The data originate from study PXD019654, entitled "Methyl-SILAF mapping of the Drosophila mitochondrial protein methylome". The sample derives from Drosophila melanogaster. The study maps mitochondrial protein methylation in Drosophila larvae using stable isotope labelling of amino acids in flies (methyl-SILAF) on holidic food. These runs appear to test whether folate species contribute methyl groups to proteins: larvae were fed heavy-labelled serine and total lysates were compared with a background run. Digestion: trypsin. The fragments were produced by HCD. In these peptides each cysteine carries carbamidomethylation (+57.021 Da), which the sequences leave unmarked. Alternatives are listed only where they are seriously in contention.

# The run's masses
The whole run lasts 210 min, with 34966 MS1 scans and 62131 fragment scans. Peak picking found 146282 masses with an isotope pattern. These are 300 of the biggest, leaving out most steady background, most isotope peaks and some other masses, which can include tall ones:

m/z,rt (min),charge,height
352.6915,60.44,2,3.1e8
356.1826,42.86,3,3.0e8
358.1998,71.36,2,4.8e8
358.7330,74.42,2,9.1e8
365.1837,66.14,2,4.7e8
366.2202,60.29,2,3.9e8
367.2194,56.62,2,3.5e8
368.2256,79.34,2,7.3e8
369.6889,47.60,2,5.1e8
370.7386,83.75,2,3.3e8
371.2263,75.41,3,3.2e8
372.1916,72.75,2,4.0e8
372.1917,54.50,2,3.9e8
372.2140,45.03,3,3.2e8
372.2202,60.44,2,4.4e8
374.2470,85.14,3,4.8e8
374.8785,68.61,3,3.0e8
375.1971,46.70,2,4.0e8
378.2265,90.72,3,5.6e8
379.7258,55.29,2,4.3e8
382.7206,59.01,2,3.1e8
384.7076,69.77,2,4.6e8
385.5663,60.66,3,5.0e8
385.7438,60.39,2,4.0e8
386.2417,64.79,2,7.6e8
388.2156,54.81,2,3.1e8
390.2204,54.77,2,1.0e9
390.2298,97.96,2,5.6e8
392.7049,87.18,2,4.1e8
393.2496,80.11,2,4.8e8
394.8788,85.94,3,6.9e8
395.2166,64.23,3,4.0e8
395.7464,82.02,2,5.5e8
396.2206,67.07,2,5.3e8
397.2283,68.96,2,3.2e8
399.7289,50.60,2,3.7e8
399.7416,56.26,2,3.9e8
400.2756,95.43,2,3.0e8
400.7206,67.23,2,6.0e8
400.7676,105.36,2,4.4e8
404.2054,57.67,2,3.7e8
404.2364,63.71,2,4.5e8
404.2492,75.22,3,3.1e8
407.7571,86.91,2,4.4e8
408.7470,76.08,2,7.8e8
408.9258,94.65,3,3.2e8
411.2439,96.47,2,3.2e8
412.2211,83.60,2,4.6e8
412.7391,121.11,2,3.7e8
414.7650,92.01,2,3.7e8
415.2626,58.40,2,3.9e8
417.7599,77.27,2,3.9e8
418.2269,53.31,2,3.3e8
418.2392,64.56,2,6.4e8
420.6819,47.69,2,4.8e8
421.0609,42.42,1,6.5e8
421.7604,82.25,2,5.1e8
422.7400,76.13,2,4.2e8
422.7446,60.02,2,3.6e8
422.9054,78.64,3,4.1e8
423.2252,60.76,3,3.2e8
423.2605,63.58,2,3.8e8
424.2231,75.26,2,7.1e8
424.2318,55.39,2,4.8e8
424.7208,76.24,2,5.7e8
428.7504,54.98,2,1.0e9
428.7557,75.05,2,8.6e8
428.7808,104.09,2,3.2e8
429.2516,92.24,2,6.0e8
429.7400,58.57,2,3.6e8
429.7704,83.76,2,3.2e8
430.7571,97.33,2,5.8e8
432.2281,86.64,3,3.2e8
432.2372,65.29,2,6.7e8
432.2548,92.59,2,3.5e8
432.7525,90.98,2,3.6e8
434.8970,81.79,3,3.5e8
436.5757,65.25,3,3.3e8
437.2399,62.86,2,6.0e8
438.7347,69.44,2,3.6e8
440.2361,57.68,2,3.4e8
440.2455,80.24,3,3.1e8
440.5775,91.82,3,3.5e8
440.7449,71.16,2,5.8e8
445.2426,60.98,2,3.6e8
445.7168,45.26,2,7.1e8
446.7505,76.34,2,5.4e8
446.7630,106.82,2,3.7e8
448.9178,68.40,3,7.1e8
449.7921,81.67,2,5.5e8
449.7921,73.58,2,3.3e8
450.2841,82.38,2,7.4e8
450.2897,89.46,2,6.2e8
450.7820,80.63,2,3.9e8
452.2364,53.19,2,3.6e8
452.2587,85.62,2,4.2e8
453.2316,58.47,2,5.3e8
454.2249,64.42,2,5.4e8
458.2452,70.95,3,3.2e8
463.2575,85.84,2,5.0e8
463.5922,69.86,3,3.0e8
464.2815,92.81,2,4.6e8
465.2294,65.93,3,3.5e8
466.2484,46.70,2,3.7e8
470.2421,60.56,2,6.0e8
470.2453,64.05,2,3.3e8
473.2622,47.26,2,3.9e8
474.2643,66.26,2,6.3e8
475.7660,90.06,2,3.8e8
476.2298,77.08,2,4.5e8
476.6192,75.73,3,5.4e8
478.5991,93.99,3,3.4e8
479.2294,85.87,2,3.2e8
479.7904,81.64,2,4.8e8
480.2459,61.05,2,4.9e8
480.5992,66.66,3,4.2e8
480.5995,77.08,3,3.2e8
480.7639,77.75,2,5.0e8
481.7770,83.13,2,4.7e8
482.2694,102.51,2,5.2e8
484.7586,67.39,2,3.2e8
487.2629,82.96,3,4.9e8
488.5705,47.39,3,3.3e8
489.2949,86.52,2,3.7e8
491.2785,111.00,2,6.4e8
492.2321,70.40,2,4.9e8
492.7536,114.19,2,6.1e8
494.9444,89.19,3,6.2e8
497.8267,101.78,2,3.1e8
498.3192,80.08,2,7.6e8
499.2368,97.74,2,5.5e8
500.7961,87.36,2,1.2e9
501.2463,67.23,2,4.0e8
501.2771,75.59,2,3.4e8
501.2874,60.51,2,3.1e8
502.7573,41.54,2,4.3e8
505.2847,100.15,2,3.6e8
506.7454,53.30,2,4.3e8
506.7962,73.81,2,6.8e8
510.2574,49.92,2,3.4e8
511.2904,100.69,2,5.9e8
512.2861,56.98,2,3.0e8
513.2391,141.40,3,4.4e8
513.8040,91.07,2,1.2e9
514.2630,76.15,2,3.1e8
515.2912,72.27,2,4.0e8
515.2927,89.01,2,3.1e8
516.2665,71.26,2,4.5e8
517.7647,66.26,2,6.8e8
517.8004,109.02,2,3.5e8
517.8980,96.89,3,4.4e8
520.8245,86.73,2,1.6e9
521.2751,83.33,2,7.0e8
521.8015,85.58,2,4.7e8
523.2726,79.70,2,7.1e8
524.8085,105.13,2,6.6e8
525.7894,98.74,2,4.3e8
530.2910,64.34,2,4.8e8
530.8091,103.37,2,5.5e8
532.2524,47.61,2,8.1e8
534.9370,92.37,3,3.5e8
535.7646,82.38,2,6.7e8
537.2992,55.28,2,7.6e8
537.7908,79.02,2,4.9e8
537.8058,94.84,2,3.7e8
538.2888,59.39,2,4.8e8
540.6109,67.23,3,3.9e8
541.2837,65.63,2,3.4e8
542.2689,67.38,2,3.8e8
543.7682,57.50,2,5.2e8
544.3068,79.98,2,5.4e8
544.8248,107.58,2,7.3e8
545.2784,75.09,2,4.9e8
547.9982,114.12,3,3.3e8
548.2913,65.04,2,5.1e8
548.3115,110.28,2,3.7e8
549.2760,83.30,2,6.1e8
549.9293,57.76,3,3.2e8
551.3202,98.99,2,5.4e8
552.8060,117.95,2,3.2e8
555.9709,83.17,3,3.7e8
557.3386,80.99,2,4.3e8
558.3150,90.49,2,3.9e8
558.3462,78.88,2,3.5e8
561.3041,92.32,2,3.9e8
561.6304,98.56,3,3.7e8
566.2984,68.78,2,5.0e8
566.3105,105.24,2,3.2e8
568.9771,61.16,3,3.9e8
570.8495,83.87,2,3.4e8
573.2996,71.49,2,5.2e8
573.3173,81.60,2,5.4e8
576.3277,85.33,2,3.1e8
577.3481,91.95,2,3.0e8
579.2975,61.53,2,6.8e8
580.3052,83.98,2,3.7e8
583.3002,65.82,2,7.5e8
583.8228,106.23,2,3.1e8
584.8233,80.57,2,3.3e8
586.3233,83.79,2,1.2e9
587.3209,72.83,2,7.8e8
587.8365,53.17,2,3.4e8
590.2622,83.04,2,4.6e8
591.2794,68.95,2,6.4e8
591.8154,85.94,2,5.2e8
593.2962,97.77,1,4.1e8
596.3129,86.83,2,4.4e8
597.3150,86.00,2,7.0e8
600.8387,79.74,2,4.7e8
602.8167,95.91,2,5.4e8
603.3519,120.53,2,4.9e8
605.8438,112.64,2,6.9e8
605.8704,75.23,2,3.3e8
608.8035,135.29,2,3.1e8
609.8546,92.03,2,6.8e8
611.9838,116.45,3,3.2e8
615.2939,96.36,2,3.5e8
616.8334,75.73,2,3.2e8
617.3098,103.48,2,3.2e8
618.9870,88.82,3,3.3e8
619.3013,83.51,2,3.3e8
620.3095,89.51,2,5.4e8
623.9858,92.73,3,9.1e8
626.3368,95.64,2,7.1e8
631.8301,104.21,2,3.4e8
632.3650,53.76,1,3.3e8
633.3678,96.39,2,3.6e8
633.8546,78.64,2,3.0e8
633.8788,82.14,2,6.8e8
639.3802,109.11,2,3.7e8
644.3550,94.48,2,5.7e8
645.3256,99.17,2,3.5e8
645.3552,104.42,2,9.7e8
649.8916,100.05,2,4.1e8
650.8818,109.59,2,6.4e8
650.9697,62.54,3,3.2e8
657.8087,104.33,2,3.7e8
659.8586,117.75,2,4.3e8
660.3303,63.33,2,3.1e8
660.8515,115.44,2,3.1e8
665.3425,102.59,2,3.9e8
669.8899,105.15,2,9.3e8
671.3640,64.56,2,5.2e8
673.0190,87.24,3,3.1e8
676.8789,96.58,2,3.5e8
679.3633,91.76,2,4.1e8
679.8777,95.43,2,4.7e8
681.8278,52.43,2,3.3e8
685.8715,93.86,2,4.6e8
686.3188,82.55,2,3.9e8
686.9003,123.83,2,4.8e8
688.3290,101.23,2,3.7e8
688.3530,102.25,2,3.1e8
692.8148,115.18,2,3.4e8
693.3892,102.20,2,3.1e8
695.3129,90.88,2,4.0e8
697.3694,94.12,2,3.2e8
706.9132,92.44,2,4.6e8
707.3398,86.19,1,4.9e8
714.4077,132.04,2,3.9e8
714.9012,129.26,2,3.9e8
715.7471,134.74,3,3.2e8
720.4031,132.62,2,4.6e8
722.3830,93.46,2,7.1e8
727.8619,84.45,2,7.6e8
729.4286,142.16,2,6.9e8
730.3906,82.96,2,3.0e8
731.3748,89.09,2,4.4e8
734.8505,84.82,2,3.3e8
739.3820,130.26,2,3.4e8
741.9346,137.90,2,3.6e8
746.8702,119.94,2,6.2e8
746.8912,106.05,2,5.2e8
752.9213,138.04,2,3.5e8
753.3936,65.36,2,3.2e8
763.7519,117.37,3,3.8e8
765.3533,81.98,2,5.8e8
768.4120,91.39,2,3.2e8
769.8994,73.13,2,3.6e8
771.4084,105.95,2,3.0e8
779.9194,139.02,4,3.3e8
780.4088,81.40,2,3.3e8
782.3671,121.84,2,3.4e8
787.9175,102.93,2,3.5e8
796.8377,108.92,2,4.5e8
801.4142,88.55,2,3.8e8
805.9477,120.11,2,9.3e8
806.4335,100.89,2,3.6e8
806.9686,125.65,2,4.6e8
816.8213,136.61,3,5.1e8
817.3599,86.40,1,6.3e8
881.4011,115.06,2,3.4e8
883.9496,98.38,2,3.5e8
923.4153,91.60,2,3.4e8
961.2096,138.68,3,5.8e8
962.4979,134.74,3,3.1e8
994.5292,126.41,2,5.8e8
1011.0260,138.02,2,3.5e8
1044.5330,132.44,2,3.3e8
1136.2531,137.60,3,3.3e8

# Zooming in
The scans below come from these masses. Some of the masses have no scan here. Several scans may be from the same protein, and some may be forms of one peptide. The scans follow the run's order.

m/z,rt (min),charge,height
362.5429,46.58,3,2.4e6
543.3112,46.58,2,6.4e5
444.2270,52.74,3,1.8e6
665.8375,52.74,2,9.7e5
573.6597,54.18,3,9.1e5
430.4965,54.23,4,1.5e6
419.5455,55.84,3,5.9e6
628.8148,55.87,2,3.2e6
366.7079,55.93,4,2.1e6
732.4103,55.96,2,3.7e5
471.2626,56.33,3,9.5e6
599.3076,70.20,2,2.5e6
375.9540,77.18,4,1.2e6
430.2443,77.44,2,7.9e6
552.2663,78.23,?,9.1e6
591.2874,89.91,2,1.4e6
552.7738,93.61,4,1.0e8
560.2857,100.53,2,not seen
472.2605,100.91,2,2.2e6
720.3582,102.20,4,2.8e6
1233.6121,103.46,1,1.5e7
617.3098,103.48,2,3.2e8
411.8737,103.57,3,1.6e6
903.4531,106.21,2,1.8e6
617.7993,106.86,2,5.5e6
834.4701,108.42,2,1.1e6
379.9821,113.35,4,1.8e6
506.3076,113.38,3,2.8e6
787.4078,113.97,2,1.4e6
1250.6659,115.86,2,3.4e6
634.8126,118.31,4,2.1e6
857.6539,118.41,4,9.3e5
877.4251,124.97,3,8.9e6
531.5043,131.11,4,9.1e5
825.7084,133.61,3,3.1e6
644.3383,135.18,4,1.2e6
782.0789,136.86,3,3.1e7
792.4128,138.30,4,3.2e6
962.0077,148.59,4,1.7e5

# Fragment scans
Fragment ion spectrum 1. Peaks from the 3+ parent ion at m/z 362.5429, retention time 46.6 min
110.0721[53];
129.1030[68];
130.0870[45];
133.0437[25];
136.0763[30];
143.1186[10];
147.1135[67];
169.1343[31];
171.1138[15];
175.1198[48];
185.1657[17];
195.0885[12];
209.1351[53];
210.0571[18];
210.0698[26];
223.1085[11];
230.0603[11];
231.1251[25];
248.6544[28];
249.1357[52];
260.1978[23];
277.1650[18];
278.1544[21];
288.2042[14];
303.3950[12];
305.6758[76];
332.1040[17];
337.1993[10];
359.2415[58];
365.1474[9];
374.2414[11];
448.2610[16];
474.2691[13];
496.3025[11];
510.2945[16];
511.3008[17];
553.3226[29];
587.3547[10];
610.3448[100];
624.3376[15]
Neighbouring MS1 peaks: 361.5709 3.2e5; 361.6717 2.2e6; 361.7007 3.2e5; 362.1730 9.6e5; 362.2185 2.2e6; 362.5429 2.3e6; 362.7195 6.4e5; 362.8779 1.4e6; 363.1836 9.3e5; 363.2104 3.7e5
Peptide call: KHPVNSYLK 0.99
Protein: Large ribosomal subunit protein eL6 (RpL6, Q9V9W3)
Peak labels: y1-H2O 129.1030; y1 147.1135; immonium H 110.0721; b2-NH3 249.1357; y1-NH3 130.0870; immonium Y 136.0763; y2 260.1978; y4 510.2945; y5 624.3376; int. NSY 365.1474

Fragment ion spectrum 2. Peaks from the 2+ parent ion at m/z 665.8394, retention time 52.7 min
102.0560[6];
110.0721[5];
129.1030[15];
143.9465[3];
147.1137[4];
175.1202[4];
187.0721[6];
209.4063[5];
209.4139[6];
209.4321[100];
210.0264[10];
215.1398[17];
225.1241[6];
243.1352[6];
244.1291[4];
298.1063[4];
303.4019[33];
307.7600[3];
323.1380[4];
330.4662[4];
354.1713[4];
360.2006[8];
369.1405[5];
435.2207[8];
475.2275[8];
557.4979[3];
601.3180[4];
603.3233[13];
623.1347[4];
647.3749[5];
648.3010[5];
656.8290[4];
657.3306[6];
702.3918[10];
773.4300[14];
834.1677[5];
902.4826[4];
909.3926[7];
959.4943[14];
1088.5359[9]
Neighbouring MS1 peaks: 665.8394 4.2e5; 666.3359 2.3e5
Peptide call: ELEGEAVKDANR 0.99
Protein: Pseudouridylate synthase 1 homolog (CG4159-RB, H1UUC7)
Peak labels: a2 215.1398; y9 959.4943; y7 773.4300; y5 603.3233; y6 702.3918; y10 1088.5359; y3 360.2006; y4 475.2275; a1 102.0560; p-H2O++ isotope 657.3306; b2 243.1352; b2-H2O 225.1241; p-H2O++ 656.8290; y11++ 601.3180; y1 175.1202; b3-H2O 354.1713

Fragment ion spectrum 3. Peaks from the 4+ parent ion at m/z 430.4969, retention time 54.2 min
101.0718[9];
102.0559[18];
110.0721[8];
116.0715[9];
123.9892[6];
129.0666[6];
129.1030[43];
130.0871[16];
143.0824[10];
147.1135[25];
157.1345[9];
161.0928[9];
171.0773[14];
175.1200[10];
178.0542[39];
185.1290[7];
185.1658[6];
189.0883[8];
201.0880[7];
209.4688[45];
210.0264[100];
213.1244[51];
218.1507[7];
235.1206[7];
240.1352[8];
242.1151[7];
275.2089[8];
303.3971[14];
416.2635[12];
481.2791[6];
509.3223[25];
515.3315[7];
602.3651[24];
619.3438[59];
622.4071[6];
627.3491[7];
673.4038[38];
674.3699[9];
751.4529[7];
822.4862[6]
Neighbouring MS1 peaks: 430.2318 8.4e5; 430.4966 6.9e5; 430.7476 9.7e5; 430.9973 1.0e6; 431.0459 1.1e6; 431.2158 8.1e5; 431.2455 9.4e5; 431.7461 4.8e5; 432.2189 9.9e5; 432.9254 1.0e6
Peptide call: QKLQAEQAAELPHKK 0.90
Protein: RE28913p (anon2A5, Q9VES8)
Peak labels: y1-H2O 129.1030; y1 147.1135; y4 509.3223; immonium E 102.0559; y1-NH3 130.0871; a1 101.0718; immonium H 110.0721; y2 275.2089; b2-NH3 240.1352; y6 751.4529; y5 622.4071; b4-NH3 481.2791; y7 822.4862
Further peaks fit a co-eluting peptide: STASVLQR (2+), giving y1 175.1200; b2 189.0883; y3 416.2635; y4 515.3315; y5 602.3651; y6 673.4038

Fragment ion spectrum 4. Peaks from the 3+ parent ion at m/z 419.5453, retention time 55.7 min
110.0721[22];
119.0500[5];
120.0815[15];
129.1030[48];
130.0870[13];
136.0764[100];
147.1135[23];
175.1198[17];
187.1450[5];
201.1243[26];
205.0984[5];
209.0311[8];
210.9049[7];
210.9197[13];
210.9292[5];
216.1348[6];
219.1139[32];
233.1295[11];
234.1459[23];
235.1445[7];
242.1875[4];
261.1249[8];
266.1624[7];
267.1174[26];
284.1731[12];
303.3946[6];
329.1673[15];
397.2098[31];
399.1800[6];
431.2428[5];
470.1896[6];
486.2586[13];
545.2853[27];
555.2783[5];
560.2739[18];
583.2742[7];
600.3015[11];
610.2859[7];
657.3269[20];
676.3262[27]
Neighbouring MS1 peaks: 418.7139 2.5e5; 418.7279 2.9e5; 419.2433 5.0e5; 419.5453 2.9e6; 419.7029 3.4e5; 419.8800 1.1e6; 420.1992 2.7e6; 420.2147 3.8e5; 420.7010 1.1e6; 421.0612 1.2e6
Peptide call: LKEDNPYYSK 0.99
Protein: RE28913p (anon2A5, Q9VES8)
Peak labels: immonium Y 136.0764; y1-H2O 129.1030; y3 397.2098; y1 147.1135; y2 234.1459; y5 657.3269; y4 560.2739; y5++ 329.1673; b4 486.2586; y1-NH3 130.0870; int. PY-CO 233.1295; b5 600.3015; int. PY 261.1249; b5-NH3 583.2742; y2-H2O 216.1348; b2 242.1875

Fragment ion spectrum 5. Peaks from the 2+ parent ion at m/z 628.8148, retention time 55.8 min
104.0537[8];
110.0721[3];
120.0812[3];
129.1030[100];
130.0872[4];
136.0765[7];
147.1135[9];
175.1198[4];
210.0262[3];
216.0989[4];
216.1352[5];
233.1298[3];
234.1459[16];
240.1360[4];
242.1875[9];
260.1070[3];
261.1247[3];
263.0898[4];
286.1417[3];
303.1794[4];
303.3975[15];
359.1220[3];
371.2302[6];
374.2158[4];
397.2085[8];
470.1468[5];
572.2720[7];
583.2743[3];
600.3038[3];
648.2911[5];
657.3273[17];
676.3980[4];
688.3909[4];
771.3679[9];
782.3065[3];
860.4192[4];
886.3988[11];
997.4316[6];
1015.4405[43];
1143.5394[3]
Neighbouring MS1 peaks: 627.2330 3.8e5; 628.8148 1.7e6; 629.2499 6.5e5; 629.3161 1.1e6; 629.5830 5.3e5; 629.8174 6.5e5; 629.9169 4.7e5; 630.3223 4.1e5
Same neutral mass as scan 4, at another charge and at about the same time. Recurring here: scan 4's b2, b5, y1, y2, y3 and y5.
Peptide call: LKEDNPYYSK 0.99
Protein: RE28913p (anon2A5, Q9VES8)
Peak labels: y1-H2O 129.1030; y8 1015.4405; y5 657.3273; y2 234.1459; y7 886.3988; b2 242.1875; y1 147.1135; y6 771.3679; y3 397.2085; y9++ 572.2720; immonium Y 136.0765; b3 371.2302; y8-H2O 997.4316; y2-H2O 216.1352; y1-NH3 130.0872; b7 860.4192; int. PY 261.1247; int. EDN 359.1220; int. PY-CO 233.1298; b5 600.3038; b5-NH3 583.2743; y9 1143.5394

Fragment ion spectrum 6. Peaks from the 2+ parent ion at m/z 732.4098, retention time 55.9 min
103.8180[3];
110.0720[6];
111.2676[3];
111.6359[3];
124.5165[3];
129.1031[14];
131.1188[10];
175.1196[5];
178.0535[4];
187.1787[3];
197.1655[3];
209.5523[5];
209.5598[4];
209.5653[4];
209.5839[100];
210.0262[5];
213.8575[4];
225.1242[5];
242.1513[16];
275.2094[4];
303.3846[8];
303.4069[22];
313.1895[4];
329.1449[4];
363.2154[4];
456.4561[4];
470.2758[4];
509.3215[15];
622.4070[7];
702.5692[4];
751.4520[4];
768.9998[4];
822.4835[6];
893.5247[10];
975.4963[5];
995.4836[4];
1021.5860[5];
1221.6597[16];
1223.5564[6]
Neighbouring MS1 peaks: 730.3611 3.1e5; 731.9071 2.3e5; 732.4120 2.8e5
Peptide call: LQAEQAAELPHKK as its M+1 isotope 0.99
Protein: RE28913p (anon2A5, Q9VES8)
Peak labels: b2 242.1513; y11 1221.6597; y4 509.3215; y1-H2O 129.1031; y8 893.5247; y5 622.4070; y7 822.4835; immonium H 110.0720; b2-NH3 225.1242; y9 1021.5860; y6 751.4520; b3 313.1895; y2 275.2094; int. QAE 329.1449; int. PHK 363.2154

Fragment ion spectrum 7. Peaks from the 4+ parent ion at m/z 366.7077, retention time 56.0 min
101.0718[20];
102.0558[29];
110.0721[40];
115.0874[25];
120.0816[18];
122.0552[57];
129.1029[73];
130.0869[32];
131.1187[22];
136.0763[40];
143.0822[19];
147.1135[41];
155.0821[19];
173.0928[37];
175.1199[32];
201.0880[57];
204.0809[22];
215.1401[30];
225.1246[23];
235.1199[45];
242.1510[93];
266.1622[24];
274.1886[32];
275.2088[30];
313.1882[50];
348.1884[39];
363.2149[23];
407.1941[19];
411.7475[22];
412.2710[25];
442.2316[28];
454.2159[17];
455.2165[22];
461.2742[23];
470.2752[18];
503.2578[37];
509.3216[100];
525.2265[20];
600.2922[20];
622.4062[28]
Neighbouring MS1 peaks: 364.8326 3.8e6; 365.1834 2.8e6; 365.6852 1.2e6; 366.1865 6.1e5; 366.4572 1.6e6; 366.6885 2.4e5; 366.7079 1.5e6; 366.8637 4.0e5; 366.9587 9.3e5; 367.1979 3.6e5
Peptide call: LQAEQAAELPHKK as its M+1 isotope 0.99
Protein: RE28913p (anon2A5, Q9VES8)
Peak labels: y4 509.3216; b2 242.1510; y1-H2O 129.1029; b3 313.1882; y1 147.1135; immonium H 110.0721; y1-NH3 130.0869; y2 275.2088; immonium E 102.0558; b4 442.2316; y5 622.4062; y3 412.2710; b2-NH3 225.1246; int. PHK 363.2149; y7++ 411.7475; immonium Q 101.0718

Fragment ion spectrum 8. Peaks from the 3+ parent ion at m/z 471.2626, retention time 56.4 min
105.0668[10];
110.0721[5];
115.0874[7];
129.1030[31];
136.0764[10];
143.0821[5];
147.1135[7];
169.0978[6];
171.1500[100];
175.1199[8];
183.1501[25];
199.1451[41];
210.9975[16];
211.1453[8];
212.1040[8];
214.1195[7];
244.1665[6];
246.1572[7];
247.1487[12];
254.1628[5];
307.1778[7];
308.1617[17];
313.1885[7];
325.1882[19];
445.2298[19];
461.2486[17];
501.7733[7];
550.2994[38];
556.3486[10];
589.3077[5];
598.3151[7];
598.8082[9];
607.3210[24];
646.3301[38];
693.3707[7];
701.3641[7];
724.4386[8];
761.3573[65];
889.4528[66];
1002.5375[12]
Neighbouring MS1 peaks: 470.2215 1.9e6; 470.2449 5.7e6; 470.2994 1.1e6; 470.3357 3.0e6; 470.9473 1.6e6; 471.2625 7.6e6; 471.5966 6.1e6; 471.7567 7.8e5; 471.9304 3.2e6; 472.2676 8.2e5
Peptide call: VVNPIKDGQSQAR 0.99
Protein: RE28913p (anon2A5, Q9VES8)
Peak labels: a2 171.1500; y8 889.4528; y7 761.3573; b2 199.1451; y6 646.3301; y10++ 550.2994; int. PI-CO 183.1501; y11++ 607.3210; y8++ 445.2298; int. NPI 325.1882; y4 461.2486; y9 1002.5375; y11-NH3++ 598.8082; y1 175.1199; int. PI 211.1453; int. NP 212.1040; int. VN 214.1195; y9++ 501.7733; y2 246.1572; b3 313.1885; y11-H2O++ 598.3151; y5 589.3077

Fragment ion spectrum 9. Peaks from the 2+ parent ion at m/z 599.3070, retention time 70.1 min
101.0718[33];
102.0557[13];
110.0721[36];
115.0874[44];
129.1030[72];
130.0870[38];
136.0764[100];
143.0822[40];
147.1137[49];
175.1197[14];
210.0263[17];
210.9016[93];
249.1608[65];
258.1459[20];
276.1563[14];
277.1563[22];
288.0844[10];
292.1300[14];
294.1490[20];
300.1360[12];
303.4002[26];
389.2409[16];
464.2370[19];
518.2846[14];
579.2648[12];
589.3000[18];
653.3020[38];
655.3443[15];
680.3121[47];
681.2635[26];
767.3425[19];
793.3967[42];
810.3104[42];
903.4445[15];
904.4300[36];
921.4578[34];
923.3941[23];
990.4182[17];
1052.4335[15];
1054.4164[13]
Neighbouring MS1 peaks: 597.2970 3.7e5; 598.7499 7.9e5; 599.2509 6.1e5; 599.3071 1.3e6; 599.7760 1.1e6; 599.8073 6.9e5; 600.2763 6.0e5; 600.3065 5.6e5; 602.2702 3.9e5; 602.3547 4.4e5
Peptide call: LYQITDTSEK 0.99
Protein: RE18748p (Mterf4, Q8SXK0)
Peak labels: immonium Y 136.0764; y1-H2O 129.1030; a2 249.1608; y1 147.1137; y6 680.3121; y7 793.3967; y1-NH3 130.0870; y8 921.4578; immonium Q 101.0718; b2 277.1563; y2-H2O 258.1459; y4 464.2370; y8-H2O 903.4445; int. YQ 292.1300; y2 276.1563; immonium E 102.0557; y5 579.2648

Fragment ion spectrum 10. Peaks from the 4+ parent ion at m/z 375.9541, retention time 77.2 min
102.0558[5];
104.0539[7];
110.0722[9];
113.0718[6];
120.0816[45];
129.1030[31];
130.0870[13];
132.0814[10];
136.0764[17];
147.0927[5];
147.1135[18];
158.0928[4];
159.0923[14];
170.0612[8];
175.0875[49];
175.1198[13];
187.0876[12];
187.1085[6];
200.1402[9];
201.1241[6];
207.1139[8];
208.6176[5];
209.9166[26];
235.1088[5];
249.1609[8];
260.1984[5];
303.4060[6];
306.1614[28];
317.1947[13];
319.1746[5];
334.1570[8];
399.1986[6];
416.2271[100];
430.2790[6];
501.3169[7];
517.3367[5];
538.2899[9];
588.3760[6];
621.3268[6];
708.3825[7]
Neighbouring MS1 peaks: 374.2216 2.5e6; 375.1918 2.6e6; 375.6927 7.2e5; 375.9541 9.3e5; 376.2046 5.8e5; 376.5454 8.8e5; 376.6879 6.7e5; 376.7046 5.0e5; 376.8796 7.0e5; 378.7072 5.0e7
Peptide call: KPDEFKHMDLIK 0.40
Protein: RE28913p (anon2A5, Q9VES8), if the peptide is right
Peak labels: immonium F 120.0816; y1-H2O 129.1030; y1 147.1135; y1-NH3 130.0870; immonium H 110.0722; immonium M 104.0539; immonium E 102.0558; y2 260.1984

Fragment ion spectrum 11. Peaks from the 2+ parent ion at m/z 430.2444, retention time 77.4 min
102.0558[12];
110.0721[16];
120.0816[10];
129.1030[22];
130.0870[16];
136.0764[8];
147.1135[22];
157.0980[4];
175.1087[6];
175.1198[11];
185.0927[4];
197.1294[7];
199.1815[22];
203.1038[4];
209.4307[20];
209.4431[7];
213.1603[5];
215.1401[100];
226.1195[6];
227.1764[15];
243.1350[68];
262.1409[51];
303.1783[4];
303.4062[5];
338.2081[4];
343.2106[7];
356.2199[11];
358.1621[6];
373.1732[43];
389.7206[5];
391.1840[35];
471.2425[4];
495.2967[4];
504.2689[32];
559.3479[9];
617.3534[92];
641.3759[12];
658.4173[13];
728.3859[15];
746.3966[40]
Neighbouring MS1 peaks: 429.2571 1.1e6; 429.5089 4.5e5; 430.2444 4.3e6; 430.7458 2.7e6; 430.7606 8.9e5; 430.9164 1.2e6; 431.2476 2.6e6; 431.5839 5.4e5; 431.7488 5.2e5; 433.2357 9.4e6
Peptide call: LELIEDK 0.98
Protein: RE28913p (anon2A5, Q9VES8)
Peak labels: a2 215.1401; y5 617.3534; b2 243.1350; y2 262.1409; y3-H2O 373.1732; y6 746.3966; y3 391.1840; y4 504.2689; y1 147.1135; y1-H2O 129.1030; int. LI-CO 199.1815; y1-NH3 130.0870; y6-H2O 728.3859; int. LI 227.1764; immonium E 102.0558; b3 356.2199; int. IED 358.1621; b3-H2O 338.2081

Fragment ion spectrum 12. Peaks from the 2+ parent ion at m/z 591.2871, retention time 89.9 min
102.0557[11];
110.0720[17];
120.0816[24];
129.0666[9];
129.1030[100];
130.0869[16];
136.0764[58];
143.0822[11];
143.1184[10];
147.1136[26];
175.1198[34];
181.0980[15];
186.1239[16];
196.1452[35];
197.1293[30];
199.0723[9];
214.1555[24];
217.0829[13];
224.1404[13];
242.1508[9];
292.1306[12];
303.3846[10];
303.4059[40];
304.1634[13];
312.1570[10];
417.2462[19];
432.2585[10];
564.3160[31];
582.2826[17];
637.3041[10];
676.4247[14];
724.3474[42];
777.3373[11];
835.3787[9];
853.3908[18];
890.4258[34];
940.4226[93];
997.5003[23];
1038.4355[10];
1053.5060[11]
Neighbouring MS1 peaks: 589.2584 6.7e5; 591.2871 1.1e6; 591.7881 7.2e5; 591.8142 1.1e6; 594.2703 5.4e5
Peptide call: QLSECFLER 0.99
Protein: Mitochondrial ribonuclease P catalytic subunit (mldr, Q9W413)
Peak labels: y7 940.4226; y5 724.3474; y1 175.1198; y4 564.3160; immonium F 120.0816; a2 214.1555; y3 417.2462; y6 853.3908; p-H2O++ 582.2826; b2-H2O 224.1404; y2 304.1634; int. SE 217.0829; y8 1053.5060; immonium E 102.0557; b3-NH3 312.1570; b2 242.1508; y6-H2O 835.3787; int. SE-H2O 199.0723

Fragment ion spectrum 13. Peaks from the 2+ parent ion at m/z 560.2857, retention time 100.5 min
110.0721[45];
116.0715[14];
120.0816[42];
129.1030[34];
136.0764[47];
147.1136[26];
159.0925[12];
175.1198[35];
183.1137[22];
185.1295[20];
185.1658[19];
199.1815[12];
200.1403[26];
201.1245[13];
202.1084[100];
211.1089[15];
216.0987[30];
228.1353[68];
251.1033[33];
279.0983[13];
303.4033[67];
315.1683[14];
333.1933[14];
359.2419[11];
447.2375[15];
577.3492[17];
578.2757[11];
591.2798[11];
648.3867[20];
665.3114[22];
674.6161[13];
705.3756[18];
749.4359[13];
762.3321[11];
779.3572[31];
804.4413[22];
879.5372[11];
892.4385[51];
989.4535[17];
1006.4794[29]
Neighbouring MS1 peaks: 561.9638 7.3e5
Peptide call: INLNSMNWK 0.99
Protein: ATP synthase protein 8 (mt:ATPase8, P84345)
Peak labels: b2 228.1353; y7 892.4385; y1-H2O 129.1030; y6 779.3572; y8 1006.4794; a2 200.1403; y1 147.1136; y5 665.3114; y8-NH3 989.4535; b2-NH3 211.1089; y3 447.2375; int. LNS 315.1683; y2 333.1933; immonium W 159.0925; y6-NH3 762.3321; y4 578.2757

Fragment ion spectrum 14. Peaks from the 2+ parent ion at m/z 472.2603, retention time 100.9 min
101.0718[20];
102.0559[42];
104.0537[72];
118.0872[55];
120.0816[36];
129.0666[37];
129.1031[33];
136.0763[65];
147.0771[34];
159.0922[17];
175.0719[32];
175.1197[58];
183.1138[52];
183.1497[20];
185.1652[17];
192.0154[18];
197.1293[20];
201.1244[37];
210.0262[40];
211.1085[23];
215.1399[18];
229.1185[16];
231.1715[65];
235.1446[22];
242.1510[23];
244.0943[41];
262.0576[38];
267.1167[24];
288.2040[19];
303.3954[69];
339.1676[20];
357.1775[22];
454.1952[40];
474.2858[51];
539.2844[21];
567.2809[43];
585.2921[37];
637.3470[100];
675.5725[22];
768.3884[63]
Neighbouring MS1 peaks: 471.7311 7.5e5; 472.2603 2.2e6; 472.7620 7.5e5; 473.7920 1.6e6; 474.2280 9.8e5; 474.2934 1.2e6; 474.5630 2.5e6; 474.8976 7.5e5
Peptide call: EVENIQLV 0.80
Protein: RE28913p (anon2A5, Q9VES8), if the peptide is right
Peak labels: y2 231.1715; y1 118.0872; b5-H2O 567.2809; a1 102.0559; b4-H2O 454.1952; a2 201.1244; b5 585.2921; b2-H2O 211.1085; int. ENI 357.1775; immonium Q 101.0718; int. ENI-H2O 339.1676; b2 229.1185

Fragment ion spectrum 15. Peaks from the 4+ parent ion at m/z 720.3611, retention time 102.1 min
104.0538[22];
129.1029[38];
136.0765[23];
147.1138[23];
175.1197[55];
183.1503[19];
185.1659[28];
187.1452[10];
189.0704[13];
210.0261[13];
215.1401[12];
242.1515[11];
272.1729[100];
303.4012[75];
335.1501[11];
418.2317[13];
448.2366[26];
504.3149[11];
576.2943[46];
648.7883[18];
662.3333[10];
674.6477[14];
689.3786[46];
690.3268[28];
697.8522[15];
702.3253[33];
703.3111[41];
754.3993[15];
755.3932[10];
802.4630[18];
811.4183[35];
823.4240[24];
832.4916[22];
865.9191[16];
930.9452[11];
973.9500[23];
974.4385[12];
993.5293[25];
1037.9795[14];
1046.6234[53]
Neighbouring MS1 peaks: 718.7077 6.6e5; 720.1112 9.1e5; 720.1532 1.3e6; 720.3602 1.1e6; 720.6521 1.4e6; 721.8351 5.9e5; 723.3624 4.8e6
Peptide call: VYNAAYHERPLSEAEQSEILQICR as its M+2 isotope 0.90
Protein: Mitochondrial ribonuclease P catalytic subunit (mldr, Q9W413)
Peak labels: y1 175.1197; y4 576.2943; y5 689.3786; y3 448.2366; immonium Y 136.0765; y6 802.4630; b15++ 865.9191; b18++ 1037.9795; y2 335.1501

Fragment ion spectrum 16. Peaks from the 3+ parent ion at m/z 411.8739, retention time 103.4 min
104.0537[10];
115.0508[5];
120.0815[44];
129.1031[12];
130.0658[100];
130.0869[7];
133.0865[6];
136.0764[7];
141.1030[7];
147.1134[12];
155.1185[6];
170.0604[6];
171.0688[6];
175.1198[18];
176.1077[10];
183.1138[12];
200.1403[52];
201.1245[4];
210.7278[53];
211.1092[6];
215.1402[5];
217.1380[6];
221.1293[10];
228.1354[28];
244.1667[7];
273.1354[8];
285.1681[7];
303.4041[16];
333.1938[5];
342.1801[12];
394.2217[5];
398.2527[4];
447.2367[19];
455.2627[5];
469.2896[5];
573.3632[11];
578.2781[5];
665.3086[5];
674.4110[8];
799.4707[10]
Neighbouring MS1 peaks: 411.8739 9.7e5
Relative to scan 13, this peptide measures about 114.04 Da heavier. Shared peaks include scan 13's y1, y2, y3, y4 and y5. Shifted by that mass: scan 13's b2 to 342.1801 (b3 here).
Peptide call: NINLNSMNWK 0.99
Protein: ATP synthase protein 8 (mt:ATPase8, P84345)
Peak labels: a2 200.1403; b2 228.1354; y3 447.2367; y1-H2O 129.1031; b3 342.1801; y1 147.1134; immonium M 104.0537; y1-NH3 130.0869; b2-NH3 211.1092; y4 578.2781; y5 665.3086; b4 455.2627; y2 333.1938

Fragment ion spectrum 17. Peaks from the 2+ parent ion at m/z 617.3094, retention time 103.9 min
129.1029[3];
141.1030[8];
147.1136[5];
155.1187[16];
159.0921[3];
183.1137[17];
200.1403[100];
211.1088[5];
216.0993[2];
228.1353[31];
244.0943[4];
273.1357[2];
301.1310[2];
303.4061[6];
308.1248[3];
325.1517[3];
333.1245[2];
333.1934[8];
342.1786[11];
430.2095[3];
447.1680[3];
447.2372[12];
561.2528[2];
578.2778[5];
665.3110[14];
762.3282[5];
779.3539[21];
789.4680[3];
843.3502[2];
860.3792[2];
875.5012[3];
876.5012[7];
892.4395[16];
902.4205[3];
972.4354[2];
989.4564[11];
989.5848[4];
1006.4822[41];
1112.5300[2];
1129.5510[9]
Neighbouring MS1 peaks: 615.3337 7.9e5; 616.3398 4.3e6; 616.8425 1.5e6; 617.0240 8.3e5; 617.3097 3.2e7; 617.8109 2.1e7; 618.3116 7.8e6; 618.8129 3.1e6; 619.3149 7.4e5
The same neutral mass as scan 16, at another charge and at about the same time. Recurring here: scan 16's b2, b3, y1, y2, y3, y4 and y5.
Peptide call: NINLNSMNWK 0.99
Protein: ATP synthase protein 8 (mt:ATPase8, P84345)
Peak labels: a2 200.1403; y8 1006.4822; b2 228.1353; y6 779.3539; y7 892.4395; y5 665.3110; y3 447.2372; b3 342.1786; y8-NH3 989.4564; y2 333.1934; y4 578.2778; y6-NH3 762.3282; b2-NH3 211.1088; y1 147.1136; immonium W 159.0921; b3-NH3 325.1517; y3-NH3 430.2095; y1-H2O 129.1029; int. NSMN 447.1680; int. NSM 333.1245; int. NW 301.1310; int. NW-CO 273.1357; y4-NH3 561.2528

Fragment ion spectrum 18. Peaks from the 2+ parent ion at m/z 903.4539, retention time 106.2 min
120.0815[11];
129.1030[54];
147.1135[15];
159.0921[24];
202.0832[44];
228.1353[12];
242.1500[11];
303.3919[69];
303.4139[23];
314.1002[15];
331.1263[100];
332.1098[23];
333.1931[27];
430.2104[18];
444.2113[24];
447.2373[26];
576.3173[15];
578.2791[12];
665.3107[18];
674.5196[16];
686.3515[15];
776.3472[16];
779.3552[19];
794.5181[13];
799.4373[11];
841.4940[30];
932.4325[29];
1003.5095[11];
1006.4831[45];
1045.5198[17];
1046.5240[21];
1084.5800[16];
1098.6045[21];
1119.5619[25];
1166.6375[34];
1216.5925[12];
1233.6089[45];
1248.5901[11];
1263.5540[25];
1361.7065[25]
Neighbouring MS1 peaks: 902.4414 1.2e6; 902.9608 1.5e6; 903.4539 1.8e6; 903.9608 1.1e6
Peptide call: SNELKNINLNSMNWK as its M+1 isotope 0.90
Protein: ATP synthase protein 8 (mt:ATPase8, P84345)
Peak labels: b3 331.1263; y1-H2O 129.1030; y8 1006.4831; y10 1233.6089; b2 202.0832; y2 333.1931; y3 447.2373; y9 1119.5619; y11 1361.7065; immonium W 159.0921; b4 444.2113; y6 779.3552; y3-NH3 430.2104; y5 665.3107; b6 686.3515; y1 147.1135; b3-NH3 314.1002; y10-NH3 1216.5925; y4 578.2791; int. NI 228.1353; b7 799.4373

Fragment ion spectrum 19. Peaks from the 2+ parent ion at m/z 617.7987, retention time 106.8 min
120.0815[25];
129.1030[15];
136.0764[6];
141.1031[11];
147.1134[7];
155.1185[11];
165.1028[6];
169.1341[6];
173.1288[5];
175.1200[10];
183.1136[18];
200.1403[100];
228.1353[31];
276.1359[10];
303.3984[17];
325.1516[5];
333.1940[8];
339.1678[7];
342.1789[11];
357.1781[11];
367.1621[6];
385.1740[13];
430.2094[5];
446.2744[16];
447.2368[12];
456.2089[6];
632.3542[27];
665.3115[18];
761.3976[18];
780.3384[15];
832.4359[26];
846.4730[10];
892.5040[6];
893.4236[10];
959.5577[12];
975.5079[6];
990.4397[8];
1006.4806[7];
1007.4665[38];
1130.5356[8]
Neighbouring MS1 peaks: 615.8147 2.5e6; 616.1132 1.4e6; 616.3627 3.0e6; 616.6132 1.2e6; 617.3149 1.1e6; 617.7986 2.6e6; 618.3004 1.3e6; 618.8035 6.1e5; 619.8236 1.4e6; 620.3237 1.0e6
Against scan 17, the neutral mass is about 0.98 Da heavier. Recurring here: scan 17's b2, b3, y1, y2, y3 and y5. Moved by the same mass: scan 17's y6 to 780.3384, y7 to 893.4236, y8 to 1007.4665.
Peptide call: NINLN[Deamidated]SMNWK 0.99
Protein: ATP synthase protein 8 (mt:ATPase8, P84345)
Peak labels: a2 200.1403; y8 1007.4665; b2 228.1353; y5 665.3115; y6 780.3384; y1-H2O 129.1030; y3 447.2368; b3 342.1789; y7 893.4236; y2 333.1940; y8-NH3 990.4397; y1 147.1134; b3-NH3 325.1516; y3-NH3 430.2094

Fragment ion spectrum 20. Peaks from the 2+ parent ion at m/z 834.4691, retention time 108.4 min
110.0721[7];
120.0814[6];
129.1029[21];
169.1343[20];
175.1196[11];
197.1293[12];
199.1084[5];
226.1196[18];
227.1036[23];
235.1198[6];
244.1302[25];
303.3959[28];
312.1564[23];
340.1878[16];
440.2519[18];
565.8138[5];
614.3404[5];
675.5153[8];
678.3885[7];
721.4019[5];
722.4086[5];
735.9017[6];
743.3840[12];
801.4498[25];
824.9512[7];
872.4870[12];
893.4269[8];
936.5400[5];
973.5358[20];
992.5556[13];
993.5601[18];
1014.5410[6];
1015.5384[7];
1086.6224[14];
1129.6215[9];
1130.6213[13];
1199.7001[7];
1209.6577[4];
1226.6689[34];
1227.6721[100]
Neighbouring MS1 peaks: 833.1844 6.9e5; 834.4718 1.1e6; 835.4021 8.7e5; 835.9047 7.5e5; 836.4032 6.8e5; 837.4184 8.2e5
Peptide call: ELPEILTAPQSQTIK 0.90
Protein: Peroxidasin (Pxn, Q9VZZ4)
Peak labels: y7 801.4498; y1-H2O 129.1029; y9 973.5358; b3 340.1878; y10 1086.6224; y8 872.4870; y11 1199.7001

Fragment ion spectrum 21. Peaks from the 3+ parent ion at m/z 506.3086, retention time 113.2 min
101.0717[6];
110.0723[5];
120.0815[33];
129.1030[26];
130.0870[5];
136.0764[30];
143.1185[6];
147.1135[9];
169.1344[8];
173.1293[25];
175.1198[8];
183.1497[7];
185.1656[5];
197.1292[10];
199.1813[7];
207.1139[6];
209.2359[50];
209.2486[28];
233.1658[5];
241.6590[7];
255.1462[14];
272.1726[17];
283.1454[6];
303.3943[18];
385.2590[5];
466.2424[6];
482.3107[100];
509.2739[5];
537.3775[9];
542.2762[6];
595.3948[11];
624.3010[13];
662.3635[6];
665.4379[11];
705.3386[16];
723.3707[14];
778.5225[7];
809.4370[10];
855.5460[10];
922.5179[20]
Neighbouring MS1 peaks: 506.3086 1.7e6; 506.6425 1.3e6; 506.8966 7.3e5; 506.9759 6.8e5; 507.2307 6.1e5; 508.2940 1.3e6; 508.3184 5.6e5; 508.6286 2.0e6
Peptide call: AKEHPVFLLPLPR 0.99
Protein: RE28913p (anon2A5, Q9VES8)
Peak labels: y4 482.3107; immonium F 120.0815; b8 922.5179; y2 272.1726; y2-NH3 255.1462; y5 595.3948; b7 809.4370; y7 855.5460; int. PV 197.1292; y1 175.1198; int. PV-CO 169.1344; y4++ 241.6590; b4 466.2424; b6 662.3635; immonium H 110.0723; y3 385.2590

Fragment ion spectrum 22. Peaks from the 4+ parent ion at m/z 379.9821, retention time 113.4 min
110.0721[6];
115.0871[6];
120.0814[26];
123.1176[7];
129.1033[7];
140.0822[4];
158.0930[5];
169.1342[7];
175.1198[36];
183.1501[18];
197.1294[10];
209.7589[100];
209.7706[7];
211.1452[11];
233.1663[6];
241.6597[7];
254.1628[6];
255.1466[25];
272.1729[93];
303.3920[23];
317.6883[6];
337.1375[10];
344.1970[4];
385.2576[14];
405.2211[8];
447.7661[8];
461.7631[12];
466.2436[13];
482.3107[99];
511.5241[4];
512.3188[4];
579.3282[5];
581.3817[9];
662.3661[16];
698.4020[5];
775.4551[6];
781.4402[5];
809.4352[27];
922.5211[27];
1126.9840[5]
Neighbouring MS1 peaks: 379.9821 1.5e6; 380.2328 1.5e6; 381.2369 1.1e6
The same neutral mass as scan 21, at another charge and at about the same time. Shared peaks include that scan's b6, b7, b8, y1, y2, y3, y4 and y4++.
Peptide call: AKEHPVFLLPLPR 0.99
Protein: RE28913p (anon2A5, Q9VES8)
Peak labels: y4 482.3107; y2 272.1729; y1 175.1198; b8 922.5211; b7 809.4352; immonium F 120.0814; y2-NH3 255.1466; int. LP-CO 183.1501; b6 662.3661; y3 385.2576; b4 466.2436; b8++ 461.7631; int. LP 211.1452; int. PV 197.1294; b7++ 405.2211; y4++ 241.6597; int. PV-CO 169.1342; y2-H2O 254.1628; immonium H 110.0721; y1-NH3 158.0930; a7 781.4402; int. PVF 344.1970

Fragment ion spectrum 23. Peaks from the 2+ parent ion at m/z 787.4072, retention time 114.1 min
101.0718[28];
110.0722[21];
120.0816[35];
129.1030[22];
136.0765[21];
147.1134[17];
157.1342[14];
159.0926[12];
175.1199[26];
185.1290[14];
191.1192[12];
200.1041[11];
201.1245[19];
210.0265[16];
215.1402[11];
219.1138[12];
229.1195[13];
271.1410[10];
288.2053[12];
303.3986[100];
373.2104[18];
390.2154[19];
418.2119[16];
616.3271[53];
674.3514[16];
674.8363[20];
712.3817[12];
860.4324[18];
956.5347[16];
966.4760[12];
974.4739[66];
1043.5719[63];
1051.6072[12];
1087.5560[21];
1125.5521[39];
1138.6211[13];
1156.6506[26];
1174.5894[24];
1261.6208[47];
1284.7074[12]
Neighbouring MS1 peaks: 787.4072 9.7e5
Peptide call: no confident match

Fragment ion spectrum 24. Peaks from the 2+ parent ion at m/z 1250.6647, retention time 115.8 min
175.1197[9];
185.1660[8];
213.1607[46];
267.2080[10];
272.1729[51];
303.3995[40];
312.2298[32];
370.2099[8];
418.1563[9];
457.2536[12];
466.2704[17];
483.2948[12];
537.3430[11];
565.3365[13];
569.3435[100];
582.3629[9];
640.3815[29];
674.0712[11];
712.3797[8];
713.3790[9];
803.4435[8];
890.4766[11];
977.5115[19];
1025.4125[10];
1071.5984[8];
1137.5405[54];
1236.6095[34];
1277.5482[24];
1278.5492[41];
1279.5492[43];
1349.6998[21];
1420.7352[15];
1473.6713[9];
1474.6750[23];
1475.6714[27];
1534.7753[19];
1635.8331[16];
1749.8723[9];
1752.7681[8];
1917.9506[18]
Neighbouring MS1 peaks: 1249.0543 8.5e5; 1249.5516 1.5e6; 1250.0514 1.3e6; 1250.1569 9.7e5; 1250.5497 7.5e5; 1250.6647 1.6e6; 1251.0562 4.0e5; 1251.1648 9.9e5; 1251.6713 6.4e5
Peptide call: no reliable match

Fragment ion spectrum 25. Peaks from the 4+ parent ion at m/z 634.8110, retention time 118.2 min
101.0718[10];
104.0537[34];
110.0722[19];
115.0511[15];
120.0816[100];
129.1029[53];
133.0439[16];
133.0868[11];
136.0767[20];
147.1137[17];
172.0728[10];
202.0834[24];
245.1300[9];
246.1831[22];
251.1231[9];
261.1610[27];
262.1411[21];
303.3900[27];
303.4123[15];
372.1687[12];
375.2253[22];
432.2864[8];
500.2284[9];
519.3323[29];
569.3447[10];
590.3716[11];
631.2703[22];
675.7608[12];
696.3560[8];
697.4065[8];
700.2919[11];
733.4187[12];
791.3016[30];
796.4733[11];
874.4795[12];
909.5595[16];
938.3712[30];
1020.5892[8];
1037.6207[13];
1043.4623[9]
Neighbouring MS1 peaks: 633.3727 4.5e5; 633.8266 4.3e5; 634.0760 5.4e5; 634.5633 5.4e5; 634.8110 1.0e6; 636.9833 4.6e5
Peptide call: AYHAGMCFMNSNLQLVQHSVKV as its M+2 isotope 0.95
Protein: General odorant-binding protein 99b (Obp99b, Q9VAI6)
Peak labels: immonium F 120.0816; immonium M 104.0537; b7 791.3016; b8 938.3712; int. NS 202.0834; b6 631.2703; y2 246.1831; immonium Y 136.0767; immonium H 110.0722; y8 909.5595; immonium C(cam) 133.0439; y9 1037.6207; y13++ 733.4187; b3 372.1687; y7 796.4733; immonium Q 101.0718; y5 569.3447; b5 500.2284; b18-NH3++ 1043.4623; y4 432.2864; y9-NH3 1020.5892; y6 697.4065

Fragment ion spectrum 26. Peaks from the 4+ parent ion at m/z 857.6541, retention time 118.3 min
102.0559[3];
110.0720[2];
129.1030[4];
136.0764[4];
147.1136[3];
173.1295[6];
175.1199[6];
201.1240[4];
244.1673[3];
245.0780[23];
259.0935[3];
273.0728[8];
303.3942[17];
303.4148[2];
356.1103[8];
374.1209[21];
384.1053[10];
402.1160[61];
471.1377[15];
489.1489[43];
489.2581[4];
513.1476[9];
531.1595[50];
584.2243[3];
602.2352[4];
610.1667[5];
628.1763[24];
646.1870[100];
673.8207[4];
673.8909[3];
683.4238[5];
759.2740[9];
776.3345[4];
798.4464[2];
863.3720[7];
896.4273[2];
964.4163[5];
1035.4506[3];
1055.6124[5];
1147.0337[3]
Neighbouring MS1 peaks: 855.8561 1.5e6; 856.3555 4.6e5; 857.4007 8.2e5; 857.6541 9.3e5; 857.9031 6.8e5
Peptide call: SLQAEHETLDASSCENVIHGLVATSGDDWQR as its M+2 isotope 0.85 or SLQAEHETLDASSCEN[Deamidated]VIHGLVATSGDDWQR as its M+1 isotope 0.05
The 1 Da shift has two readings: isotope or deamidation.
Protein: Mitochondrial ribonuclease P catalytic subunit (mldr, Q9W413)
Peak labels (first sequence): y7 863.3720; a2 173.1295; y1 175.1199; y8 964.4163; y6 776.3345; y3 489.2581; b2 201.1240; y9 1035.4506; immonium E 102.0559; immonium H 110.0720

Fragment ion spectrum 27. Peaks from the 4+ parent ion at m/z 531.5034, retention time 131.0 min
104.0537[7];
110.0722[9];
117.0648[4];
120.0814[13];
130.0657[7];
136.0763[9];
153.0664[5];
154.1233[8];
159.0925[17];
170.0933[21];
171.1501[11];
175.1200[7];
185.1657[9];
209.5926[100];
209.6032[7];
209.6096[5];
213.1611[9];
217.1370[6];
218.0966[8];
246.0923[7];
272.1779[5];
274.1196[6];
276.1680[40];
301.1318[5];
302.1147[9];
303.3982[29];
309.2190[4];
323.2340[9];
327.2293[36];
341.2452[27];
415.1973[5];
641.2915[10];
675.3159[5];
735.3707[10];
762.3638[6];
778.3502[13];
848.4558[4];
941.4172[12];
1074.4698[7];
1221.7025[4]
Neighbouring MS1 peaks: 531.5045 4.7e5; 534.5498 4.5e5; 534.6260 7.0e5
Peptide call: NMLDWIGTLHYHSYDTR as its M+1 isotope 0.90
Protein: Pseudouridylate synthase 1 homolog (CG4159-RB, H1UUC7)
Peak labels: y2 276.1680; immonium W 159.0925; y6 778.3502; y7 941.4172; y5 641.2915; immonium H 110.0722; immonium Y 136.0763; a2 218.0966; b2 246.0923; y1 175.1200; immonium M 104.0537; y11++ 675.3159; int. LDW 415.1973

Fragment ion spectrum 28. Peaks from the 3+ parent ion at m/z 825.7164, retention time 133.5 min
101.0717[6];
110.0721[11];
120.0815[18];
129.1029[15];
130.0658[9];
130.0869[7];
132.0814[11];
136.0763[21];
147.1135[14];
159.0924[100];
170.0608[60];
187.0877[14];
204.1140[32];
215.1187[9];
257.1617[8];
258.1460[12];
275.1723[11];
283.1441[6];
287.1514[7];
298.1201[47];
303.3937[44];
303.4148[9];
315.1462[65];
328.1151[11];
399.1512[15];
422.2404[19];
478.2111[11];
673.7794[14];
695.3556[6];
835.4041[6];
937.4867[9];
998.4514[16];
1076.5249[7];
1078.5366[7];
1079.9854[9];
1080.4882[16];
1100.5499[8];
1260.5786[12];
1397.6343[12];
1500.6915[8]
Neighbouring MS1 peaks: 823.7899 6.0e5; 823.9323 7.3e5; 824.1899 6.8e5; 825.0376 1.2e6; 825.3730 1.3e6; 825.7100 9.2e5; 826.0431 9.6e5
Peptide call: WQYPDDAVTHCYLECIFQK as its M+2 isotope 0.90
Protein: General odorant-binding protein 99b (Obp99b, Q9VAI6)
Peak labels: immonium W 159.0924; b2 315.1462; b2-NH3 298.1201; immonium Y 136.0763; y3 422.2404; immonium F 120.0815; y16++ 998.4514; y17++ isotope 1080.4882; int. PDDA 399.1512; y1-H2O 129.1029; y1 147.1135; y2-NH3 258.1460; y9 1260.5786; y10 1397.6343; int. PDD 328.1151; y2 275.1723; immonium H 110.0721; b3 478.2111; y17++ 1079.9854; y7 937.4867; y2-H2O 257.1617; y8 1100.5499; a2 287.1514; y1-NH3 130.0869; immonium Q 101.0717; y5 695.3556

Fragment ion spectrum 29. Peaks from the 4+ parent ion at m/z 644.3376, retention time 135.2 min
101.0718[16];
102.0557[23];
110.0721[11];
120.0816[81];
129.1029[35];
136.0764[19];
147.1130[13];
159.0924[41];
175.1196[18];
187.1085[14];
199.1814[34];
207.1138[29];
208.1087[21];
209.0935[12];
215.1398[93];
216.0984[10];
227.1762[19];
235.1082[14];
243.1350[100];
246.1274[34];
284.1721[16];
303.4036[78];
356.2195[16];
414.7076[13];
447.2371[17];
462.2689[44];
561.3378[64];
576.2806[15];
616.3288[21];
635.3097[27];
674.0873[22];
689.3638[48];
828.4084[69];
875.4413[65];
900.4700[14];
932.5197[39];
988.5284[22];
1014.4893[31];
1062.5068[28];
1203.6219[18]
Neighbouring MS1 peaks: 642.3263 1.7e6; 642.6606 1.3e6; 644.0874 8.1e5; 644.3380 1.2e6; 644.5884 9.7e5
Peptide call: LELIEDKTAEEVSQIWLEYHK as its M+1 isotope 0.99
Protein: RE28913p (anon2A5, Q9VES8)
Peak labels: b2 243.1350; a2 215.1398; y6 875.4413; y5 689.3638; immonium W 159.0924; y1-H2O 129.1029; immonium E 102.0557; y7 988.5284; immonium Y 136.0764; y9 1203.6219; y3 447.2371; y2 284.1721; immonium Q 101.0718; b3 356.2195; y4 576.2806; y1 147.1130; immonium H 110.0721

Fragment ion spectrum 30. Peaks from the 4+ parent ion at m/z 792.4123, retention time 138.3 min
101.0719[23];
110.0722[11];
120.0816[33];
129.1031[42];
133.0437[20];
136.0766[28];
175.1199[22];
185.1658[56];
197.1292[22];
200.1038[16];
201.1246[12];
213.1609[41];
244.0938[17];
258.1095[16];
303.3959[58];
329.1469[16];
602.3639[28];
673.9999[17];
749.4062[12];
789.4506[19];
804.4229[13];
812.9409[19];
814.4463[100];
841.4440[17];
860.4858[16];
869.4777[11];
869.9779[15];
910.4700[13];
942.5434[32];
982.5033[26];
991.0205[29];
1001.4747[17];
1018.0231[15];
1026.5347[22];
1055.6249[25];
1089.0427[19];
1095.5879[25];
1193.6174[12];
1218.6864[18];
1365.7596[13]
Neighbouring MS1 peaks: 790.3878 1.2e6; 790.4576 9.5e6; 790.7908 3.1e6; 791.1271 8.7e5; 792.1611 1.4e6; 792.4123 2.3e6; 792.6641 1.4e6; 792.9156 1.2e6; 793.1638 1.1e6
Peptide call: VLTAQEAQCLANELQMFYLKPDEGKLR as its M+1 isotope 0.99
Protein: RE28913p (anon2A5, Q9VES8)
Peak labels: y7 814.4463; a2 185.1658; b2 213.1609; immonium F 120.0816; y8 942.5434; y16++ 991.0205; y5 602.3639; immonium Y 136.0766; y16-NH3++ 982.5033; y9 1055.6249; immonium Q 101.0719; y1 175.1199; y17++ 1026.5347; immonium C(cam) 133.0437; y13++ 812.9409; y10 1218.6864; b9 1001.4747; int. NE 244.0938; b8 841.4440; int. QE 258.1095; int. AQE 329.1469; int. AQ 200.1038; y14++ isotope 869.9779; y17-NH3++ 1018.0231; y13-NH3++ 804.4229; y11 1365.7596; y14++ 869.4777

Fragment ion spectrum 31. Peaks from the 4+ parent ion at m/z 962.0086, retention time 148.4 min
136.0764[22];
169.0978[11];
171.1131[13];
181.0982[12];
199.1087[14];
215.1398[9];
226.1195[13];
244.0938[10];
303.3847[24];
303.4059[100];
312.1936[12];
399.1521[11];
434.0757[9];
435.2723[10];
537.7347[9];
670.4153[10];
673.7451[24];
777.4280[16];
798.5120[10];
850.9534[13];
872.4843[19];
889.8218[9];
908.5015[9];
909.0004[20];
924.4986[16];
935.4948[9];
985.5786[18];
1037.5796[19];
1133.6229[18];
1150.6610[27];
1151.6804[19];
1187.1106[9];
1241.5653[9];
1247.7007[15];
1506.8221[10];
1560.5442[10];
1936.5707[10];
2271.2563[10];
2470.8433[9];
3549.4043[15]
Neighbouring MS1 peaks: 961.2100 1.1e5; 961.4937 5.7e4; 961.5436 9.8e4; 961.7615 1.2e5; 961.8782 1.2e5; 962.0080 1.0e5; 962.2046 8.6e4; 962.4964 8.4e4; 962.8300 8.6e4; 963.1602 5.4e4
Peptide call: not identified

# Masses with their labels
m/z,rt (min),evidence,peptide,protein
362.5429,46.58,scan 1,KHPVNSYLK,RpL6
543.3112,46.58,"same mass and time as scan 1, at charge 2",KHPVNSYLK,RpL6
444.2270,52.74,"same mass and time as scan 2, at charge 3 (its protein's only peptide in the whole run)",ELEGEAVKDANR,Pseudouridylate synthase 1 homolog (H1UUC7) (rests on one peptide)
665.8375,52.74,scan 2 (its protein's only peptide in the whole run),ELEGEAVKDANR,Pseudouridylate synthase 1 homolog (H1UUC7) (rests on one peptide)
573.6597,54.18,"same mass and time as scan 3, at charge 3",QKLQAEQAAELPHKK,anon2A5
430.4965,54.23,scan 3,QKLQAEQAAELPHKK,anon2A5
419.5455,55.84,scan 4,LKEDNPYYSK,anon2A5
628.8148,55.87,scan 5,LKEDNPYYSK,anon2A5
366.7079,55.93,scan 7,LQAEQAAELPHKK as its M+1 isotope,anon2A5
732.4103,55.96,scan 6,LQAEQAAELPHKK as its M+1 isotope,anon2A5
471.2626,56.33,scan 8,VVNPIKDGQSQAR,anon2A5
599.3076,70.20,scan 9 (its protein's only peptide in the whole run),LYQITDTSEK,Mterf4 (rests on one peptide)
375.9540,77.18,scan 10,KPDEFKHMDLIK (only a guess),"anon2A5, if the peptide is right"
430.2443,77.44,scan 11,LELIEDK,anon2A5
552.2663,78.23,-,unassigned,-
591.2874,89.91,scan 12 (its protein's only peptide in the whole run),QLSECFLER,mldr (rests on one peptide)
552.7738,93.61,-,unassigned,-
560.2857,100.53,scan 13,INLNSMNWK,mt:ATPase8
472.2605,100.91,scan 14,EVENIQLV (uncertain),"anon2A5, if the peptide is right"
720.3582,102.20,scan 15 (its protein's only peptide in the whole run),VYNAAYHERPLSEAEQSEILQICR as its M+2 isotope,mldr (rests on one peptide)
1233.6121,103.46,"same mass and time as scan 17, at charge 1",NINLNSMNWK,mt:ATPase8
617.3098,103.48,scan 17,NINLNSMNWK,mt:ATPase8
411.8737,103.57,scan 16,NINLNSMNWK,mt:ATPase8
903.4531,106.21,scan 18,SNELKNINLNSMNWK as its M+1 isotope,mt:ATPase8
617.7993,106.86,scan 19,NINLN[Deamidated]SMNWK,mt:ATPase8
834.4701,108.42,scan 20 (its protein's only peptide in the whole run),ELPEILTAPQSQTIK,Pxn (rests on one peptide)
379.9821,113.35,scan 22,AKEHPVFLLPLPR,anon2A5
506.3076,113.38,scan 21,AKEHPVFLLPLPR,anon2A5
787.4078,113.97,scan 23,unassigned,-
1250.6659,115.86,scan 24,unassigned,-
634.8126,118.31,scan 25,AYHAGMCFMNSNLQLVQHSVKV as its M+2 isotope,Obp99b
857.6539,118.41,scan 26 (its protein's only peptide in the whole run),SLQAEHETLDASSCENVIHGLVATSGDDWQR as its M+2 isotope,mldr (rests on one peptide)
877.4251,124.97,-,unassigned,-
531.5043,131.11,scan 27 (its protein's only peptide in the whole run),NMLDWIGTLHYHSYDTR as its M+1 isotope,Pseudouridylate synthase 1 homolog (H1UUC7) (rests on one peptide)
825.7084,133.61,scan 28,WQYPDDAVTHCYLECIFQK as its M+2 isotope,Obp99b
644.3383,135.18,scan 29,LELIEDKTAEEVSQIWLEYHK as its M+1 isotope,anon2A5
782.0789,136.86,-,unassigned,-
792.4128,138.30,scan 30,VLTAQEAQCLANELQMFYLKPDEGKLR as its M+1 isotope,anon2A5
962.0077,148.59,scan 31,unassigned,-

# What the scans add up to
- Scans 2 and 27: 2 peptides of Pseudouridylate synthase 1 homolog (CG4159-RB, H1UUC7). These scans cover residues 77-88 and 428-444 of its 467 residues.
- Scans 3, 4, 5, 6, 7, 8, 11, 21, 22, 29 and 30: 8 peptides of RE28913p (anon2A5, Q9VES8). These scans cover residues 38-47, 70-82, 92-106, 113-133, 154-166 and 225-251 of its 278 residues. Scans 10 and 14 may belong here too.
- Scans 12, 15 and 26: 3 peptides of Mitochondrial ribonuclease P catalytic subunit (mldr, Q9W413). These scans cover residues 120-174 and 313-321 of its 544 residues.
- Scans 13, 16, 17, 18 and 19: 3 peptides of ATP synthase protein 8 (mt:ATPase8, P84345). These scans cover residues 38-52 of its 53 residues.
- Scans 25 and 28: 2 peptides of General odorant-binding protein 99b (Obp99b, Q9VAI6). These scans cover residues 57-75 and 128-149 of its 149 residues.